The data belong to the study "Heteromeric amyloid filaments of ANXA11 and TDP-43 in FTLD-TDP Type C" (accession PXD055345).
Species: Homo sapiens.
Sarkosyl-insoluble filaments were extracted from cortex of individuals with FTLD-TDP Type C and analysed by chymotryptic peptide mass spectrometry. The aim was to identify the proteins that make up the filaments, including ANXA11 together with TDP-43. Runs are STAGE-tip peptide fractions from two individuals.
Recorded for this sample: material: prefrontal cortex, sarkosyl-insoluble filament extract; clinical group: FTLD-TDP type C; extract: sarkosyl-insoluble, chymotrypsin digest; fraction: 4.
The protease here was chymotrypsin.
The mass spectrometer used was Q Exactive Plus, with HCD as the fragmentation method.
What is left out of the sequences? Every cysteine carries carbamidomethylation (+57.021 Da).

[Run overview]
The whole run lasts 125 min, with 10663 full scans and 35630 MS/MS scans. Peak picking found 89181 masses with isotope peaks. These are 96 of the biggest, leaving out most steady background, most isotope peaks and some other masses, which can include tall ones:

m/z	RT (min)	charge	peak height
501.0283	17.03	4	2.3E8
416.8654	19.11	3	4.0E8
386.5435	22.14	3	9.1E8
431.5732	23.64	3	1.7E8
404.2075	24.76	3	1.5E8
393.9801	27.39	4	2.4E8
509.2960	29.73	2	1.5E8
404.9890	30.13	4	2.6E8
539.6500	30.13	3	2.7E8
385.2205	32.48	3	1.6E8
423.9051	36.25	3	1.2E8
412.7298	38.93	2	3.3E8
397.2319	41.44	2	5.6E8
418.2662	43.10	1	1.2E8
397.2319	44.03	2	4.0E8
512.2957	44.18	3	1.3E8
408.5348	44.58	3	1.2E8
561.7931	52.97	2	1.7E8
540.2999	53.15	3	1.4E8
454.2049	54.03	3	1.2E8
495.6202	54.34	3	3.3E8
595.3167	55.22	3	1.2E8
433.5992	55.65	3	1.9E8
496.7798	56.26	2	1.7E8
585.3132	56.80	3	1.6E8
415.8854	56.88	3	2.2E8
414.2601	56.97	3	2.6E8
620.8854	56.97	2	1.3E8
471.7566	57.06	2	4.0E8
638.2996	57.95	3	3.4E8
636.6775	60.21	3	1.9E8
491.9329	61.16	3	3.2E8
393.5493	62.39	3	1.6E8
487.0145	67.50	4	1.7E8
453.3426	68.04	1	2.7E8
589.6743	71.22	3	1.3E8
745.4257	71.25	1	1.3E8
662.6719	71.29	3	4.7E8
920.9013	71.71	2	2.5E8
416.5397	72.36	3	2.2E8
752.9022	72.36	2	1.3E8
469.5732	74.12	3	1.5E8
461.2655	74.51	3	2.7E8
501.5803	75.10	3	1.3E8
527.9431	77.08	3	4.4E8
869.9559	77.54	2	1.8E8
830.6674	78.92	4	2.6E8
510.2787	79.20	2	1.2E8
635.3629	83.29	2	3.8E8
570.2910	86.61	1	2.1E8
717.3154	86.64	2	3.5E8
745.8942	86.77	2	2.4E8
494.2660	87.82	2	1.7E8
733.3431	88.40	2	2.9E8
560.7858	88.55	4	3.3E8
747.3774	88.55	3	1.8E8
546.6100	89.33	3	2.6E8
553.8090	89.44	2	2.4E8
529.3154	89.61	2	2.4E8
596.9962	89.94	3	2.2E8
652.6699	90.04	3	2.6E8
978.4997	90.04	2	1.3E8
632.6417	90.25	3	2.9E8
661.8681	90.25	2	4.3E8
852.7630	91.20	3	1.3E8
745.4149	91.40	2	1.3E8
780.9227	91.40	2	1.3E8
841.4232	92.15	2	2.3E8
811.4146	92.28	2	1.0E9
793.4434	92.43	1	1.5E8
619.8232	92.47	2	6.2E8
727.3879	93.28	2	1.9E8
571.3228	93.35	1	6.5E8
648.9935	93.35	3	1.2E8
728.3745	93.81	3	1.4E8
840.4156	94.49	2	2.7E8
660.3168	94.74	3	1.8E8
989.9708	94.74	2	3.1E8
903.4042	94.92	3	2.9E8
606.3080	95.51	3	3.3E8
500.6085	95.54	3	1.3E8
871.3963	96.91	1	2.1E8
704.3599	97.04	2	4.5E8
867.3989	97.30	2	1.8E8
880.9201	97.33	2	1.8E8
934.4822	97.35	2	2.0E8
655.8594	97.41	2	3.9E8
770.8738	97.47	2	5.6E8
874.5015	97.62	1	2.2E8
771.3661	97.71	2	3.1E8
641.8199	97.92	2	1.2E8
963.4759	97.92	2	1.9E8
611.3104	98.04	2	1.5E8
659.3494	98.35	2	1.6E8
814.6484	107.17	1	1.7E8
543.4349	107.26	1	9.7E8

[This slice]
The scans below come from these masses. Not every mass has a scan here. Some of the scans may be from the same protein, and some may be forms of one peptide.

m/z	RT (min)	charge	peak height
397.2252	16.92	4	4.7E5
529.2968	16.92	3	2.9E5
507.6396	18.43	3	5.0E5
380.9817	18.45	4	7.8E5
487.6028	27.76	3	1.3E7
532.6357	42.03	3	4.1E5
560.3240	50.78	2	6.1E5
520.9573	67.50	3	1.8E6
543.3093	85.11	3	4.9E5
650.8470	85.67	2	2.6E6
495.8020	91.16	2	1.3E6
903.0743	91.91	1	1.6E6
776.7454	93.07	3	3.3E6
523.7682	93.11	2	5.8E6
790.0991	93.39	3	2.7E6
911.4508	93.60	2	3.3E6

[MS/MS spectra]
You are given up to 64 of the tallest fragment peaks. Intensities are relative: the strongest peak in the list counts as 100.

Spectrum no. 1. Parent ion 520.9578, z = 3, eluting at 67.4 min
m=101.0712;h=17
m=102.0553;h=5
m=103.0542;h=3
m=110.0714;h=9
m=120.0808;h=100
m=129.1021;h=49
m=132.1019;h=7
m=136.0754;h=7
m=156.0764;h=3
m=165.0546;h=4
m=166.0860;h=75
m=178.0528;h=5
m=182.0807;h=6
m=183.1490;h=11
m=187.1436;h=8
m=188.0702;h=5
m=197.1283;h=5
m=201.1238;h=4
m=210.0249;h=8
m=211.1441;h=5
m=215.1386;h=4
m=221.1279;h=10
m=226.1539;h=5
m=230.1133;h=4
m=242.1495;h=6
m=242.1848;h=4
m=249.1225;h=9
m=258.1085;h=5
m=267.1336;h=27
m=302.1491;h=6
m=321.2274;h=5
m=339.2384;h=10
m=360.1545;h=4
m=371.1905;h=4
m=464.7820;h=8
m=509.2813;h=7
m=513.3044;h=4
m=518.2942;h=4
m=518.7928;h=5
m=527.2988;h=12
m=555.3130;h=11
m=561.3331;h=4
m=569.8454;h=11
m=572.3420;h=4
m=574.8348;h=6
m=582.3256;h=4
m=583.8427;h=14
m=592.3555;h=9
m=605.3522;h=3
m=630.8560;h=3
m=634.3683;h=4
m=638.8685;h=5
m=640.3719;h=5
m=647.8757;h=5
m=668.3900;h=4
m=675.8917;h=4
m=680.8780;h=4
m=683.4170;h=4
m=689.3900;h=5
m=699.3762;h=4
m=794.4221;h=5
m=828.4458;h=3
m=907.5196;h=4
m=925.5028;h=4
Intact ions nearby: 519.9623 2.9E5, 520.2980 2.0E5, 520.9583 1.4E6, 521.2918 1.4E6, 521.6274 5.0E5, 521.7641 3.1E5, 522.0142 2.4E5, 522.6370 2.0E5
Labelled peaks:
101.0712 imm. Q
102.0553 imm. E
120.0808 imm. F
166.0860 y1+
183.1490 internal PI-CO
201.1238 internal IS
211.1441 internal PI
226.1539 b2+
230.1133 internal QT
242.1495 internal IQ
242.1848 internal KI
249.1225 y2-H2O+
258.1085 internal QE
267.1336 y2+
321.2274 b3-H2O+
339.2384 b3+
371.1905 internal IQE
518.2942 b9-H2O++
518.7928 b9-NH3++
527.2988 b9++
555.3130 b5+
574.8348 b10-H2O++
583.8427 b10++
638.8685 b11-H2O++
647.8757 b11++
689.3900 b12-H2O++
907.5196 b8-NH3+
Peptide: KPISEKIQEIQTF - 0.99
Protein: Adenylyl cyclase-associated protein 2 (CAP2, P40123)

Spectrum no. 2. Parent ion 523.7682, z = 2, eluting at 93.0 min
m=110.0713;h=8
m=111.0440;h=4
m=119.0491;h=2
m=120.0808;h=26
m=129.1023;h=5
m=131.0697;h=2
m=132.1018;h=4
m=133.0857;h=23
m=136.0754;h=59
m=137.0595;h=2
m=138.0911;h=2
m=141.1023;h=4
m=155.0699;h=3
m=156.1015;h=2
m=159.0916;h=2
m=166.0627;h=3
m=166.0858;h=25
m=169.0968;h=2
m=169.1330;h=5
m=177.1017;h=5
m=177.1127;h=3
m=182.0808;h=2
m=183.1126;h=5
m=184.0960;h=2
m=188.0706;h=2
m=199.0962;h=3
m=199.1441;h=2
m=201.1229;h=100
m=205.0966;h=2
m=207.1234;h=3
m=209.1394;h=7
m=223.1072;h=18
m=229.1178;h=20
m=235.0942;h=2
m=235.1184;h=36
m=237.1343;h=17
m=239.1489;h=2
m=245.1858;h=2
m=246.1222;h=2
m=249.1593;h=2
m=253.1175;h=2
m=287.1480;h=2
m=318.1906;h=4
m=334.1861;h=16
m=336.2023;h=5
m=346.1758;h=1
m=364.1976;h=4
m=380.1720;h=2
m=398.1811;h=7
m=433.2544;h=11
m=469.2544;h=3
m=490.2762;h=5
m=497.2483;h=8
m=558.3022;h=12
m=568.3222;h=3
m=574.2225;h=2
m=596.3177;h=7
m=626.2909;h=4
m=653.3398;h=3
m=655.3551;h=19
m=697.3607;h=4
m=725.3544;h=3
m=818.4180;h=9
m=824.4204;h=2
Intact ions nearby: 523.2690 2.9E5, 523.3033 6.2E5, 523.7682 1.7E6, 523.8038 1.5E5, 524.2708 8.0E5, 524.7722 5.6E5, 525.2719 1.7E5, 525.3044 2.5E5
Labelled peaks:
110.0713 imm. H
120.0808 imm. F
136.0754 imm. Y
166.0858 y1+
199.1441 internal VV
201.1229 a2+
205.0966 y2-H2O+
207.1234 internal PH-CO
209.1394 internal HV-CO
223.1072 y2+
229.1178 b2+
235.1184 internal PH
237.1343 internal HV
334.1861 internal PHV
336.2023 internal HVV
398.1811 internal YPH
433.2544 internal PHVV
490.2762 internal PHVVG
497.2483 internal YPHV
558.3022 y5+
626.2909 b5+
655.3551 y6+
697.3607 a6+
725.3544 b6+
818.4180 y7+
824.4204 b7+
Peptide: DLYPHVVGF - 0.99
Protein: Rho GTPase-activating protein 1 (ARHGAP1, Q07960)

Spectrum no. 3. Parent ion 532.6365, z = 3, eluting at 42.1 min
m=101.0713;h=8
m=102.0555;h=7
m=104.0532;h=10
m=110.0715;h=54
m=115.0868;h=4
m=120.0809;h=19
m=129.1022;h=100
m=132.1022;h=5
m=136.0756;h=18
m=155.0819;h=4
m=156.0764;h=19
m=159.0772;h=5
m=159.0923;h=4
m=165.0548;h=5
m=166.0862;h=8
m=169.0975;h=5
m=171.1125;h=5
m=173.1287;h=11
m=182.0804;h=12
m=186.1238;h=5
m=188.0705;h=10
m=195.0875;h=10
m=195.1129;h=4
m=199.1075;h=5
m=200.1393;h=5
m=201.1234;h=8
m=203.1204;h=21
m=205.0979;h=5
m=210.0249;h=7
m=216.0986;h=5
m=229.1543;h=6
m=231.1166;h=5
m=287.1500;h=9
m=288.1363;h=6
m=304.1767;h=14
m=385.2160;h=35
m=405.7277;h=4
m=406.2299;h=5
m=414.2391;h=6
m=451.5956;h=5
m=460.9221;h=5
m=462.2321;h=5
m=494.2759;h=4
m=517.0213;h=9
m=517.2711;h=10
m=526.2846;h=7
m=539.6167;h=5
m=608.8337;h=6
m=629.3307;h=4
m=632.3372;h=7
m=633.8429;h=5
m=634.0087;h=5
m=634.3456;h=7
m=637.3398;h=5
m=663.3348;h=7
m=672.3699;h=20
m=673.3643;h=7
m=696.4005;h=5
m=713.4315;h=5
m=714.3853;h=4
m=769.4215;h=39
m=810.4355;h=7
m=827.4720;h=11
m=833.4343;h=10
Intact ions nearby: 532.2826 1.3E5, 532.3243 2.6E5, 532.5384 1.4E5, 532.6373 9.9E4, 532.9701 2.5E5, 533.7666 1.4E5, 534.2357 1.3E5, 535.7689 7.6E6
Labelled peaks:
101.0713 imm. Q
102.0555 imm. E
129.1022 b2++
159.0923 imm. W
205.0979 y1+
385.2160 y6++
405.7277 b8-NH3++
414.2391 b8++
462.2321 y3+
672.3699 y5+
696.4005 b13++
713.4315 b7+
769.4215 y6+
810.4355 b8-NH3+
827.4720 b8+
Peptide: KKLASQGNPPLKEW - 0.90
Protein: Peroxisomal bifunctional enzyme (EHHADH, Q08426)

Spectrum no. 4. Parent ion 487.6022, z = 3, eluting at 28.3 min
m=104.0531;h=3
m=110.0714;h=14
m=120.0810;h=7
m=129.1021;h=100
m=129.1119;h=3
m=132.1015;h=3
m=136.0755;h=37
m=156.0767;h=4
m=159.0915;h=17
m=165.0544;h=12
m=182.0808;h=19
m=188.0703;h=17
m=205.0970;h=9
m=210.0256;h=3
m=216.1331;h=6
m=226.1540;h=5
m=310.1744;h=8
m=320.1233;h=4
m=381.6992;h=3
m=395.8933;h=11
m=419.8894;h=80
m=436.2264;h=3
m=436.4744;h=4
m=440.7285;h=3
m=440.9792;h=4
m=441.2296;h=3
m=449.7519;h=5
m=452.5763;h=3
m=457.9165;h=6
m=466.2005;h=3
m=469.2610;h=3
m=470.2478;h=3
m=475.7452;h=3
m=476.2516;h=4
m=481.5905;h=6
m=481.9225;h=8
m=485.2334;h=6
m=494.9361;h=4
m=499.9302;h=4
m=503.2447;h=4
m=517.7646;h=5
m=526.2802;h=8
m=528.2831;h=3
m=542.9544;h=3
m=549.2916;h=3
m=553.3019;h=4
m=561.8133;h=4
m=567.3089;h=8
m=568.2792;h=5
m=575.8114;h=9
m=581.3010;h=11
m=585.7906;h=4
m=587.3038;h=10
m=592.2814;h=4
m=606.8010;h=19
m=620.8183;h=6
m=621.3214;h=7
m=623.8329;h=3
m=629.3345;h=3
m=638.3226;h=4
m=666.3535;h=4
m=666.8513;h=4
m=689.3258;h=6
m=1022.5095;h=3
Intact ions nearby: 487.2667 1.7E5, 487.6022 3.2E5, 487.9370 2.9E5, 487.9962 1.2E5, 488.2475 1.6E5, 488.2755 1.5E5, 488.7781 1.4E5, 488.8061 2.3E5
Labelled peaks: -
Peptide: no peptide assigned

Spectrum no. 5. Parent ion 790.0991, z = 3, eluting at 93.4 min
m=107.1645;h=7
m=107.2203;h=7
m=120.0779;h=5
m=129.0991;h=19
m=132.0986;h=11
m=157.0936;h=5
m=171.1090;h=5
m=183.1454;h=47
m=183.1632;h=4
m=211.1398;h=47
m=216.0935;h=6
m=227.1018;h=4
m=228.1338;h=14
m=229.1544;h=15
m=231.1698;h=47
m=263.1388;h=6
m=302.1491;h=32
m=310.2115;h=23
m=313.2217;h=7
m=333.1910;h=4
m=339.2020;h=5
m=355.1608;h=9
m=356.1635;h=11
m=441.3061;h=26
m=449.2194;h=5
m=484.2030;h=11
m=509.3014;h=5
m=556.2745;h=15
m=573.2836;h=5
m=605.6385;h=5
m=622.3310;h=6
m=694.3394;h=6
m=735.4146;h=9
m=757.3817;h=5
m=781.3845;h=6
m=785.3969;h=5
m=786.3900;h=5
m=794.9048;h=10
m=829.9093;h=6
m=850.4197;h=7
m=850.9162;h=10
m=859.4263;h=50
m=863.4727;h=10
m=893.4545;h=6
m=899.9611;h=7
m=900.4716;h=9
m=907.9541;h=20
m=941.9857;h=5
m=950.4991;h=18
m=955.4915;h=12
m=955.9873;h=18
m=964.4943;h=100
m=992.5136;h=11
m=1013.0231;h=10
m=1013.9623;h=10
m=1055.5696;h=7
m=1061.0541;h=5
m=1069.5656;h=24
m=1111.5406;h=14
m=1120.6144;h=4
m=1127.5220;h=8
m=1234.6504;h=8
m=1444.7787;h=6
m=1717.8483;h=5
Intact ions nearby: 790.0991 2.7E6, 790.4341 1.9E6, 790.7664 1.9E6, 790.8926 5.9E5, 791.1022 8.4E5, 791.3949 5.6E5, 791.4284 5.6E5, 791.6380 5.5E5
Labelled peaks:
227.1018 internal PE
231.1698 y2+
310.2115 internal PIV
339.2020 b4-H2O+
355.1608 internal PEQ
441.3061 y4+
484.2030 internal PEQE
622.3310 b6+
694.3394 internal PEQEPI
735.4146 b7+
786.3900 b14-NH3++
794.9048 b14++
850.4197 b15-H2O++
850.9162 b15-NH3++
859.4263 b15++
863.4727 b8+
907.9541 b16++
955.4915 b17-H2O++
955.9873 b17-NH3++
964.4943 b17++
992.5136 b9+
1013.0231 b18++
1061.0541 b19-NH3++
1069.5656 b19++
1120.6144 b10+
1234.6504 b11+
1717.8483 b15+
Peptide: GVSLQHLQEKNPEQEPIPIVL - 0.99
Protein: Rho GTPase-activating protein 1 (ARHGAP1, Q07960)

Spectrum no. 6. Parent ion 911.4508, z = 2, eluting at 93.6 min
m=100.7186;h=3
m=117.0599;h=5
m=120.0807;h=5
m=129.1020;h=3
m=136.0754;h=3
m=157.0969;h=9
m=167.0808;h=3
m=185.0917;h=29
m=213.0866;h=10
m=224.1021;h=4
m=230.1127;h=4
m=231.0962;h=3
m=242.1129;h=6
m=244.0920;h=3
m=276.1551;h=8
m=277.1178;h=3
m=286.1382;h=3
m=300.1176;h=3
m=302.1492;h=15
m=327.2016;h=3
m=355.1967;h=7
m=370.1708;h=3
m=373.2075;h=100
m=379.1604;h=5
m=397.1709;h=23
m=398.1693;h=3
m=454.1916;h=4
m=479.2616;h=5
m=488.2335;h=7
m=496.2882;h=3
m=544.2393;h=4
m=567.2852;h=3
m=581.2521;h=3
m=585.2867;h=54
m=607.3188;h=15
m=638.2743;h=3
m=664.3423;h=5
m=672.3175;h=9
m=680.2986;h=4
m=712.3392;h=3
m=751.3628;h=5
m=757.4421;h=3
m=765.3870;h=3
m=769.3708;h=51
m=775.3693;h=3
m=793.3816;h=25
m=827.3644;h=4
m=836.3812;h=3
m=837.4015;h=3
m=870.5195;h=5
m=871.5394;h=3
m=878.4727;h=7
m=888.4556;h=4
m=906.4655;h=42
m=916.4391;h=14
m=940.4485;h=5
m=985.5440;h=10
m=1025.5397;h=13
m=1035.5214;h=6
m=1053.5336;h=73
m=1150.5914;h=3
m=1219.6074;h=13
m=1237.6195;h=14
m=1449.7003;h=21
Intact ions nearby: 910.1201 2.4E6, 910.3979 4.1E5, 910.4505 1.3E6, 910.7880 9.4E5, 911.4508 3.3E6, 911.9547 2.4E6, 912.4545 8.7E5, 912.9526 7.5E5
Labelled peaks:
120.0807 imm. F
157.0969 internal PS-CO
167.0808 internal PS-H2O
185.0917 internal PS
213.0866 internal PD
224.1021 internal PSG-H2O
242.1129 internal PSG
276.1551 y3+
300.1176 internal SPD
355.1967 y4-H2O+
373.2075 y4+
397.1709 internal PSPD
454.1916 internal PDPSG
479.2616 b4+
488.2335 y5+
581.2521 internal PSPDPS
585.2867 y6+
607.3188 b5+
664.3423 b6+
672.3175 y7+
751.3628 y8-H2O+
765.3870 a7+
769.3708 y8+
775.3693 b7-H2O+
793.3816 b7+
878.4727 a8+
888.4556 b8-H2O+
906.4655 b8+
916.4391 y9+
1025.5397 a9+
1035.5214 b9-H2O+
1053.5336 b9+
1150.5914 b10+
1219.6074 b11-H2O+
1237.6195 b11+
1449.7003 b13+
Peptide: LLDHQGELFPSPDPSGL - 0.99
Protein: Rho GTPase-activating protein 1 (ARHGAP1, Q07960)

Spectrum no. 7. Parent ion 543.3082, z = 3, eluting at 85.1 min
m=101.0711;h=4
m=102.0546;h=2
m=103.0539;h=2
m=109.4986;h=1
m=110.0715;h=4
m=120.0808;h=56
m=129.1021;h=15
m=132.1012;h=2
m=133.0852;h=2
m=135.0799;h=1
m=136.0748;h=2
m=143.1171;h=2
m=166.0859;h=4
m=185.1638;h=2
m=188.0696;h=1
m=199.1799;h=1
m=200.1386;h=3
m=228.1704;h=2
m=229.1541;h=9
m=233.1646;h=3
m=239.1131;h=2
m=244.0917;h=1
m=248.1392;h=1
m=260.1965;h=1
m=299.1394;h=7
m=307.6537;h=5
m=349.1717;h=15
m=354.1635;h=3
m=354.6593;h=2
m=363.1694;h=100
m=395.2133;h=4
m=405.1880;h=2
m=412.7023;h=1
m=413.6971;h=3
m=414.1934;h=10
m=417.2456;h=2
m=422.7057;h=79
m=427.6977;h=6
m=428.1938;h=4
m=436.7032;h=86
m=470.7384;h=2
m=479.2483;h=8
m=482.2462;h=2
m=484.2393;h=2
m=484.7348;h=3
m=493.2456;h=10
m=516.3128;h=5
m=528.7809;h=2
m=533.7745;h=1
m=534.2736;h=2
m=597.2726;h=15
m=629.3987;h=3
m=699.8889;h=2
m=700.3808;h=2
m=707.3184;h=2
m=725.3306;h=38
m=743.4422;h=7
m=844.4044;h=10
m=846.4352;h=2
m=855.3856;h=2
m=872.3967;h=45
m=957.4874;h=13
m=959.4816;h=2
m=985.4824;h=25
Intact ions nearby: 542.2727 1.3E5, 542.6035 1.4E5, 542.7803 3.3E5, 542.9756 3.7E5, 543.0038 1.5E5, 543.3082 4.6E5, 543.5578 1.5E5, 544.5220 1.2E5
Labelled peaks:
102.0546 imm. E
132.1012 y1+
200.1386 b2+
417.2456 y3+
516.3128 y4+
629.3987 y5+
743.4422 y6+
Peptide: AKIINNTENLVREL at M+1 - 0.50; alternatively AKIINN(deam)TENLVREL - 0.15; alternatively AKIIN(deam)NTENLVREL - 0.15
Protein: Phosphoserine aminotransferase (PSAT1, Q9Y617), if the peptide is right

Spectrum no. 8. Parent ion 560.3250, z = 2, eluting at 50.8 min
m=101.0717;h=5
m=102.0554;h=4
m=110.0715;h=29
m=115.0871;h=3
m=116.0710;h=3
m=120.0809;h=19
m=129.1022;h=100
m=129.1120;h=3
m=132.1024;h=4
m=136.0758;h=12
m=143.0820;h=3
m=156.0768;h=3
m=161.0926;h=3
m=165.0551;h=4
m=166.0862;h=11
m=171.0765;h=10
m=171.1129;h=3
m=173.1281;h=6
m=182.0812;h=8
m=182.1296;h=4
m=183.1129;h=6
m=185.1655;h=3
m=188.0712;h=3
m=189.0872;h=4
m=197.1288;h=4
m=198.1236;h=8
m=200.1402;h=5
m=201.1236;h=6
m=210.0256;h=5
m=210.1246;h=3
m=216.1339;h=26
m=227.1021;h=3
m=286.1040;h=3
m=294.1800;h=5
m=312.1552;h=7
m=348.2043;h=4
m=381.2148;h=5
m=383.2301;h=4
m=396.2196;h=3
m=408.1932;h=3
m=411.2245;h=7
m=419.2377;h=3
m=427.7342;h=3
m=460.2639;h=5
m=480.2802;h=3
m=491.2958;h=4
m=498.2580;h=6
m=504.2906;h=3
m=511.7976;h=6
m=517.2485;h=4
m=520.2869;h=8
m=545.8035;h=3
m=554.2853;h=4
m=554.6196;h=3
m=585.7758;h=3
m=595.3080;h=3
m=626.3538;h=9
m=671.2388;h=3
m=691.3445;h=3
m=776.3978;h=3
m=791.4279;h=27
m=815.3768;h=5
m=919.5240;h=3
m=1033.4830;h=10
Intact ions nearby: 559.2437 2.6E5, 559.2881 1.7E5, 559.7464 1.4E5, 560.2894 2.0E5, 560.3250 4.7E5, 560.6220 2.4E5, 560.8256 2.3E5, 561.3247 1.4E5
Labelled peaks:
120.0809 imm. F
166.0862 y1+
173.1281 a2+
183.1129 b2-H2O+
201.1236 b2+
294.1800 y2+
312.1552 internal PVD
381.2148 y3+
396.2196 y7++
411.2245 internal PVDV
460.2639 y8++
480.2802 y4+
498.2580 internal PVDVS
595.3080 y5+
626.3538 internal PVDVSK
791.4279 y7+
919.5240 y8+
Peptide: LSKPVDVSKF - 0.99
Protein: Phosphoserine aminotransferase (PSAT1, Q9Y617)

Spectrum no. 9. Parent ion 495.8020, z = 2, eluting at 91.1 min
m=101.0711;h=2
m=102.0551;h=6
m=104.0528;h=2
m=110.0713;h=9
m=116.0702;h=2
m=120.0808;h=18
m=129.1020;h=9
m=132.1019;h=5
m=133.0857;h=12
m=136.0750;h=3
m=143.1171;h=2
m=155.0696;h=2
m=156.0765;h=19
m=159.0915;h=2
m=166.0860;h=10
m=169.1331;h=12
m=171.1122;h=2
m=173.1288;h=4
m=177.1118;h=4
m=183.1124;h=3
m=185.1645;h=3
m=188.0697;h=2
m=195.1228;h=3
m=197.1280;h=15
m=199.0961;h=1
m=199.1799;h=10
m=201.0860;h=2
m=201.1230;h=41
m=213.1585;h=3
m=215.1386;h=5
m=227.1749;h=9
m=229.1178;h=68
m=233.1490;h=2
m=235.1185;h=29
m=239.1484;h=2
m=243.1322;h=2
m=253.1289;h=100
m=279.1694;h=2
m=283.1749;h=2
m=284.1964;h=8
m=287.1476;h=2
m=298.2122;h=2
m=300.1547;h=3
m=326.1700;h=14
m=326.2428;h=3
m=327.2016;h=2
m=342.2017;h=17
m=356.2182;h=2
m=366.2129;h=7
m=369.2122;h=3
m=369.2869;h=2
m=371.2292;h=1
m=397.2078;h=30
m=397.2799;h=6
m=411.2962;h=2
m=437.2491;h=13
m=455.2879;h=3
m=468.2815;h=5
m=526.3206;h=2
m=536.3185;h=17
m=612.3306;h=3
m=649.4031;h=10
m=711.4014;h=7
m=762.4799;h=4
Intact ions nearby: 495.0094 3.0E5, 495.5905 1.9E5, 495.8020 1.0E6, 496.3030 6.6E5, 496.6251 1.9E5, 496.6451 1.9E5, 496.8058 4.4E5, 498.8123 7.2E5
Labelled peaks:
102.0551 imm. E
110.0713 imm. H
143.1171 internal VA-CO
156.0765 y1+
171.1122 internal VA
185.1645 internal LV-CO
199.1799 internal IL-CO
201.1230 a2+
213.1585 internal LV
215.1386 internal EI-CO
227.1749 internal IL
229.1178 b2+
235.1185 y2-H2O+
243.1322 internal EI
253.1289 y2+
284.1964 internal LVA
326.2428 internal ILV
342.2017 b3+
356.2182 internal EIL
366.2129 y3+
397.2799 internal ILVA
437.2491 y4+
455.2879 b4+
536.3185 y5+
649.4031 y6+
762.4799 y7+
Peptide: VEILVALPH - 0.99
Protein: Endophilin-A1 (SH3GL2, Q99962)

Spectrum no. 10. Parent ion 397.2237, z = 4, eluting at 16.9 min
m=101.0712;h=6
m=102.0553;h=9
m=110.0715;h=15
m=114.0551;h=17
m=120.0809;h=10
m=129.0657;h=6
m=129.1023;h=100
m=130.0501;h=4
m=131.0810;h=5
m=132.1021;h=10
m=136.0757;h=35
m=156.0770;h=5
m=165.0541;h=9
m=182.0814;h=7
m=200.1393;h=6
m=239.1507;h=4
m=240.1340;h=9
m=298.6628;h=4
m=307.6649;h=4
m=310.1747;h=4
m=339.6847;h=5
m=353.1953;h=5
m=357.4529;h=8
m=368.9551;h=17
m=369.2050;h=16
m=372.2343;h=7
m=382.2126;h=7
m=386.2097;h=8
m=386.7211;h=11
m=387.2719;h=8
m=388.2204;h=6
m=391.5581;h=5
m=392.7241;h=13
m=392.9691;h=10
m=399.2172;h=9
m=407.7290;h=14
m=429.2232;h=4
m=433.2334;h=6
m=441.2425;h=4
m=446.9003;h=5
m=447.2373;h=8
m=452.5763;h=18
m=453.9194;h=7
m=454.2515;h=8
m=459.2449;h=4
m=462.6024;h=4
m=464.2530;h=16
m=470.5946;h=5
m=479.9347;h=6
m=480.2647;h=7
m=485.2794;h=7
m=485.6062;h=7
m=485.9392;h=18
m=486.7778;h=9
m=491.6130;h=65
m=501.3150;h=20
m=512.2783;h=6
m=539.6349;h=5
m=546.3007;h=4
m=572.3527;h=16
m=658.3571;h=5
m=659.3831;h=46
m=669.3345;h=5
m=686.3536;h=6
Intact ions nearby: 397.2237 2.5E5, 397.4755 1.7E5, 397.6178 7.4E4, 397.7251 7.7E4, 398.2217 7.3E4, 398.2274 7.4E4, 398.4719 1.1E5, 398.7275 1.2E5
Labelled peaks:
102.0553 imm. E
114.0551 b1+
132.1021 y1+
298.6628 b5-H2O++
307.6649 b5++
372.2343 internal SRK
387.2719 y3+
392.7241 p-H2O++++
392.9691 p-NH3++++
429.2232 internal SANR
452.5763 b12+++
462.6024 y12+++
464.2530 b8++
485.2794 b4+
485.6062 b13+++
486.7778 y9++
491.6130 y13+++
501.3150 y4+
572.3527 y5+
659.3831 y6+
Peptide: (ac)-ASRKENAKSANRVL - 0.98
Protein: Peroxisome biogenesis factor 2 (PEX2, P28328)

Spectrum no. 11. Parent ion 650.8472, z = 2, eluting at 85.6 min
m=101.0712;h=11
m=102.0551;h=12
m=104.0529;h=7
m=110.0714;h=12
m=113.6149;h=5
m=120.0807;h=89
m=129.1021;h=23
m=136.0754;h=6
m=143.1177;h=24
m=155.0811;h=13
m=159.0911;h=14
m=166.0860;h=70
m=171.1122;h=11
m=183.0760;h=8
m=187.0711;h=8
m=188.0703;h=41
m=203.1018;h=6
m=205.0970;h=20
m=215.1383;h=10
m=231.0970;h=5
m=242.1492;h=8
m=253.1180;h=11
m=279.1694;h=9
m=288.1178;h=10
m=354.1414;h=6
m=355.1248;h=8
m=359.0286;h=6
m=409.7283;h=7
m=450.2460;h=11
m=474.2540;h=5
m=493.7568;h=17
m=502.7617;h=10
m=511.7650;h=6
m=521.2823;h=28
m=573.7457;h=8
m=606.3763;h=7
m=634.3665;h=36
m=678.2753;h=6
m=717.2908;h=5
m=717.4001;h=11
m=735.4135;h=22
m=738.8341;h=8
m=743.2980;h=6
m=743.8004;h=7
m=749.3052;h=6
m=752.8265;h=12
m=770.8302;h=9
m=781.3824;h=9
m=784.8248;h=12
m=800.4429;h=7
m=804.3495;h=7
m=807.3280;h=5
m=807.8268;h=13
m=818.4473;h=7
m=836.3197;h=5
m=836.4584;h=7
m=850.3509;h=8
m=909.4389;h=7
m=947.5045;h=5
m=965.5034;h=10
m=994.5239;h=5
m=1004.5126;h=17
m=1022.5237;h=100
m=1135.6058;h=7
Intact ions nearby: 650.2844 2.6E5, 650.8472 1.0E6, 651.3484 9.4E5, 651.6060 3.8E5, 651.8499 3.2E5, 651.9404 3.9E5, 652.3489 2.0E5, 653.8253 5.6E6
Labelled peaks:
101.0712 imm. Q
102.0551 imm. E
110.0714 imm. H
120.0807 imm. F
143.1177 internal GI-CO
166.0860 y1+
171.1122 internal GI
187.0711 internal EG
203.1018 internal TT
215.1383 internal LT
231.0970 internal TE
242.1492 b2+
279.1694 y2+
288.1178 internal TEG
409.7283 b8-H2O++
450.2460 b4+
474.2540 b9-H2O++
502.7617 b10-H2O++
511.7650 b10++
521.2823 b5+
634.3665 b6+
717.4001 b7-H2O+
735.4135 b7+
818.4473 b8-H2O+
836.4584 b8+
965.5034 b9+
994.5239 a10+
1004.5126 b10-H2O+
1022.5237 b10+
1135.6058 b11+
Peptide: LQAHALTTEGIF - 0.99
Protein: Rho GTPase-activating protein 1 (ARHGAP1, Q07960)

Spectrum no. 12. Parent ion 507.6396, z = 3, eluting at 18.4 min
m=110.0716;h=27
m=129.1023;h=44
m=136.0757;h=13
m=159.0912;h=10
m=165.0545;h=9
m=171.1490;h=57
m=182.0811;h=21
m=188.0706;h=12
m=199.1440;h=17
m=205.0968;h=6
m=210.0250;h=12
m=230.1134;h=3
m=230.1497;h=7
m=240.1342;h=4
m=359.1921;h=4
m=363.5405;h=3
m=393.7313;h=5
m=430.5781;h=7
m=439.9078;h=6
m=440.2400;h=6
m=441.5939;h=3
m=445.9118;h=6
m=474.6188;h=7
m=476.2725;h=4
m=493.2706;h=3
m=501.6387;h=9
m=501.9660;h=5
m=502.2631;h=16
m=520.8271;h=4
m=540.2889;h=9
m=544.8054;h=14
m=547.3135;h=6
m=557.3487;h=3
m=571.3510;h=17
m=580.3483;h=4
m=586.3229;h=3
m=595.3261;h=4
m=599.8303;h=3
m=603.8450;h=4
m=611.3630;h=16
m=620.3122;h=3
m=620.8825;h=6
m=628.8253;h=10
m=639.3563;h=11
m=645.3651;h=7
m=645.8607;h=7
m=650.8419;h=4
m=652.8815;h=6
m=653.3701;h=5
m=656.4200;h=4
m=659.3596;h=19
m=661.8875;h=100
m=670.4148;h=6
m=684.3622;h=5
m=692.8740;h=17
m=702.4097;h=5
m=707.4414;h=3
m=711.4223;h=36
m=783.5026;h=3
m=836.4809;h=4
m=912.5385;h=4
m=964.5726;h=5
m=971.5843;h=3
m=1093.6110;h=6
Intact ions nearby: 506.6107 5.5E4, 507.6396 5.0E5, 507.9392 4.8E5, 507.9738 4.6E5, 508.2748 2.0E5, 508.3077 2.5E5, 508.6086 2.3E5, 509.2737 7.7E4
Labelled peaks:
136.0757 imm. Y
171.1490 a2+
182.0811 y1+
199.1440 b2+
230.1497 internal TK
359.1921 internal TKE
441.5939 y11+++
501.6387 p-H2O+++
501.9660 p-NH3+++
547.3135 y9++
611.3630 y10++
652.8815 y11-H2O++
653.3701 y11-NH3++
661.8875 y11++
670.4148 b12++
702.4097 y12-H2O++
707.4414 y6+
711.4223 y12++
836.4809 y7+
964.5726 y8+
1093.6110 y9+
Peptide: VVTKEKEKKVGLY - 0.99
Protein: DDB1- and CUL4-associated factor 8 (DCAF8, Q5TAQ9)

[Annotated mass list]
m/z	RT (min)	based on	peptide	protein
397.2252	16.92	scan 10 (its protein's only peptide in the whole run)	(ac)-ASRKENAKSANRVL	PEX2 (rests on one peptide)
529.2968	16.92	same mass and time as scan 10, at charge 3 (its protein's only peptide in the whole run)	(ac)-ASRKENAKSANRVL	PEX2 (rests on one peptide)
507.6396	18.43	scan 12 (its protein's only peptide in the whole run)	VVTKEKEKKVGLY	DCAF8 (rests on one peptide)
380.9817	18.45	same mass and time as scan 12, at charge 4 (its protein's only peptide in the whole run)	VVTKEKEKKVGLY	DCAF8 (rests on one peptide)
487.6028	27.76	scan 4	no label	-
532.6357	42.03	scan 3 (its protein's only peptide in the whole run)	KKLASQGNPPLKEW	EHHADH (rests on one peptide)
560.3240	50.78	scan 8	LSKPVDVSKF	PSAT1
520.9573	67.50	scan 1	KPISEKIQEIQTF	CAP2
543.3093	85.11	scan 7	AKIINNTENLVREL at M+1 (only a guess)	PSAT1, if the peptide is right
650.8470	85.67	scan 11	LQAHALTTEGIF	ARHGAP1
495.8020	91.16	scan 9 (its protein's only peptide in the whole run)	VEILVALPH	SH3GL2 (rests on one peptide)
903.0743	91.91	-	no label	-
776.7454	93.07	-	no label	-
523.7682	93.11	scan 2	DLYPHVVGF	ARHGAP1
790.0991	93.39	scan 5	GVSLQHLQEKNPEQEPIPIVL	ARHGAP1
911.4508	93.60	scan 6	LLDHQGELFPSPDPSGL	ARHGAP1

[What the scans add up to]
- Scans 2, 5, 6 and 11: 4 peptides of Rho GTPase-activating protein 1 (ARHGAP1, Q07960). These scans cover residues 243-263, 270-281, 333-341 and 423-439 of its 439 residues.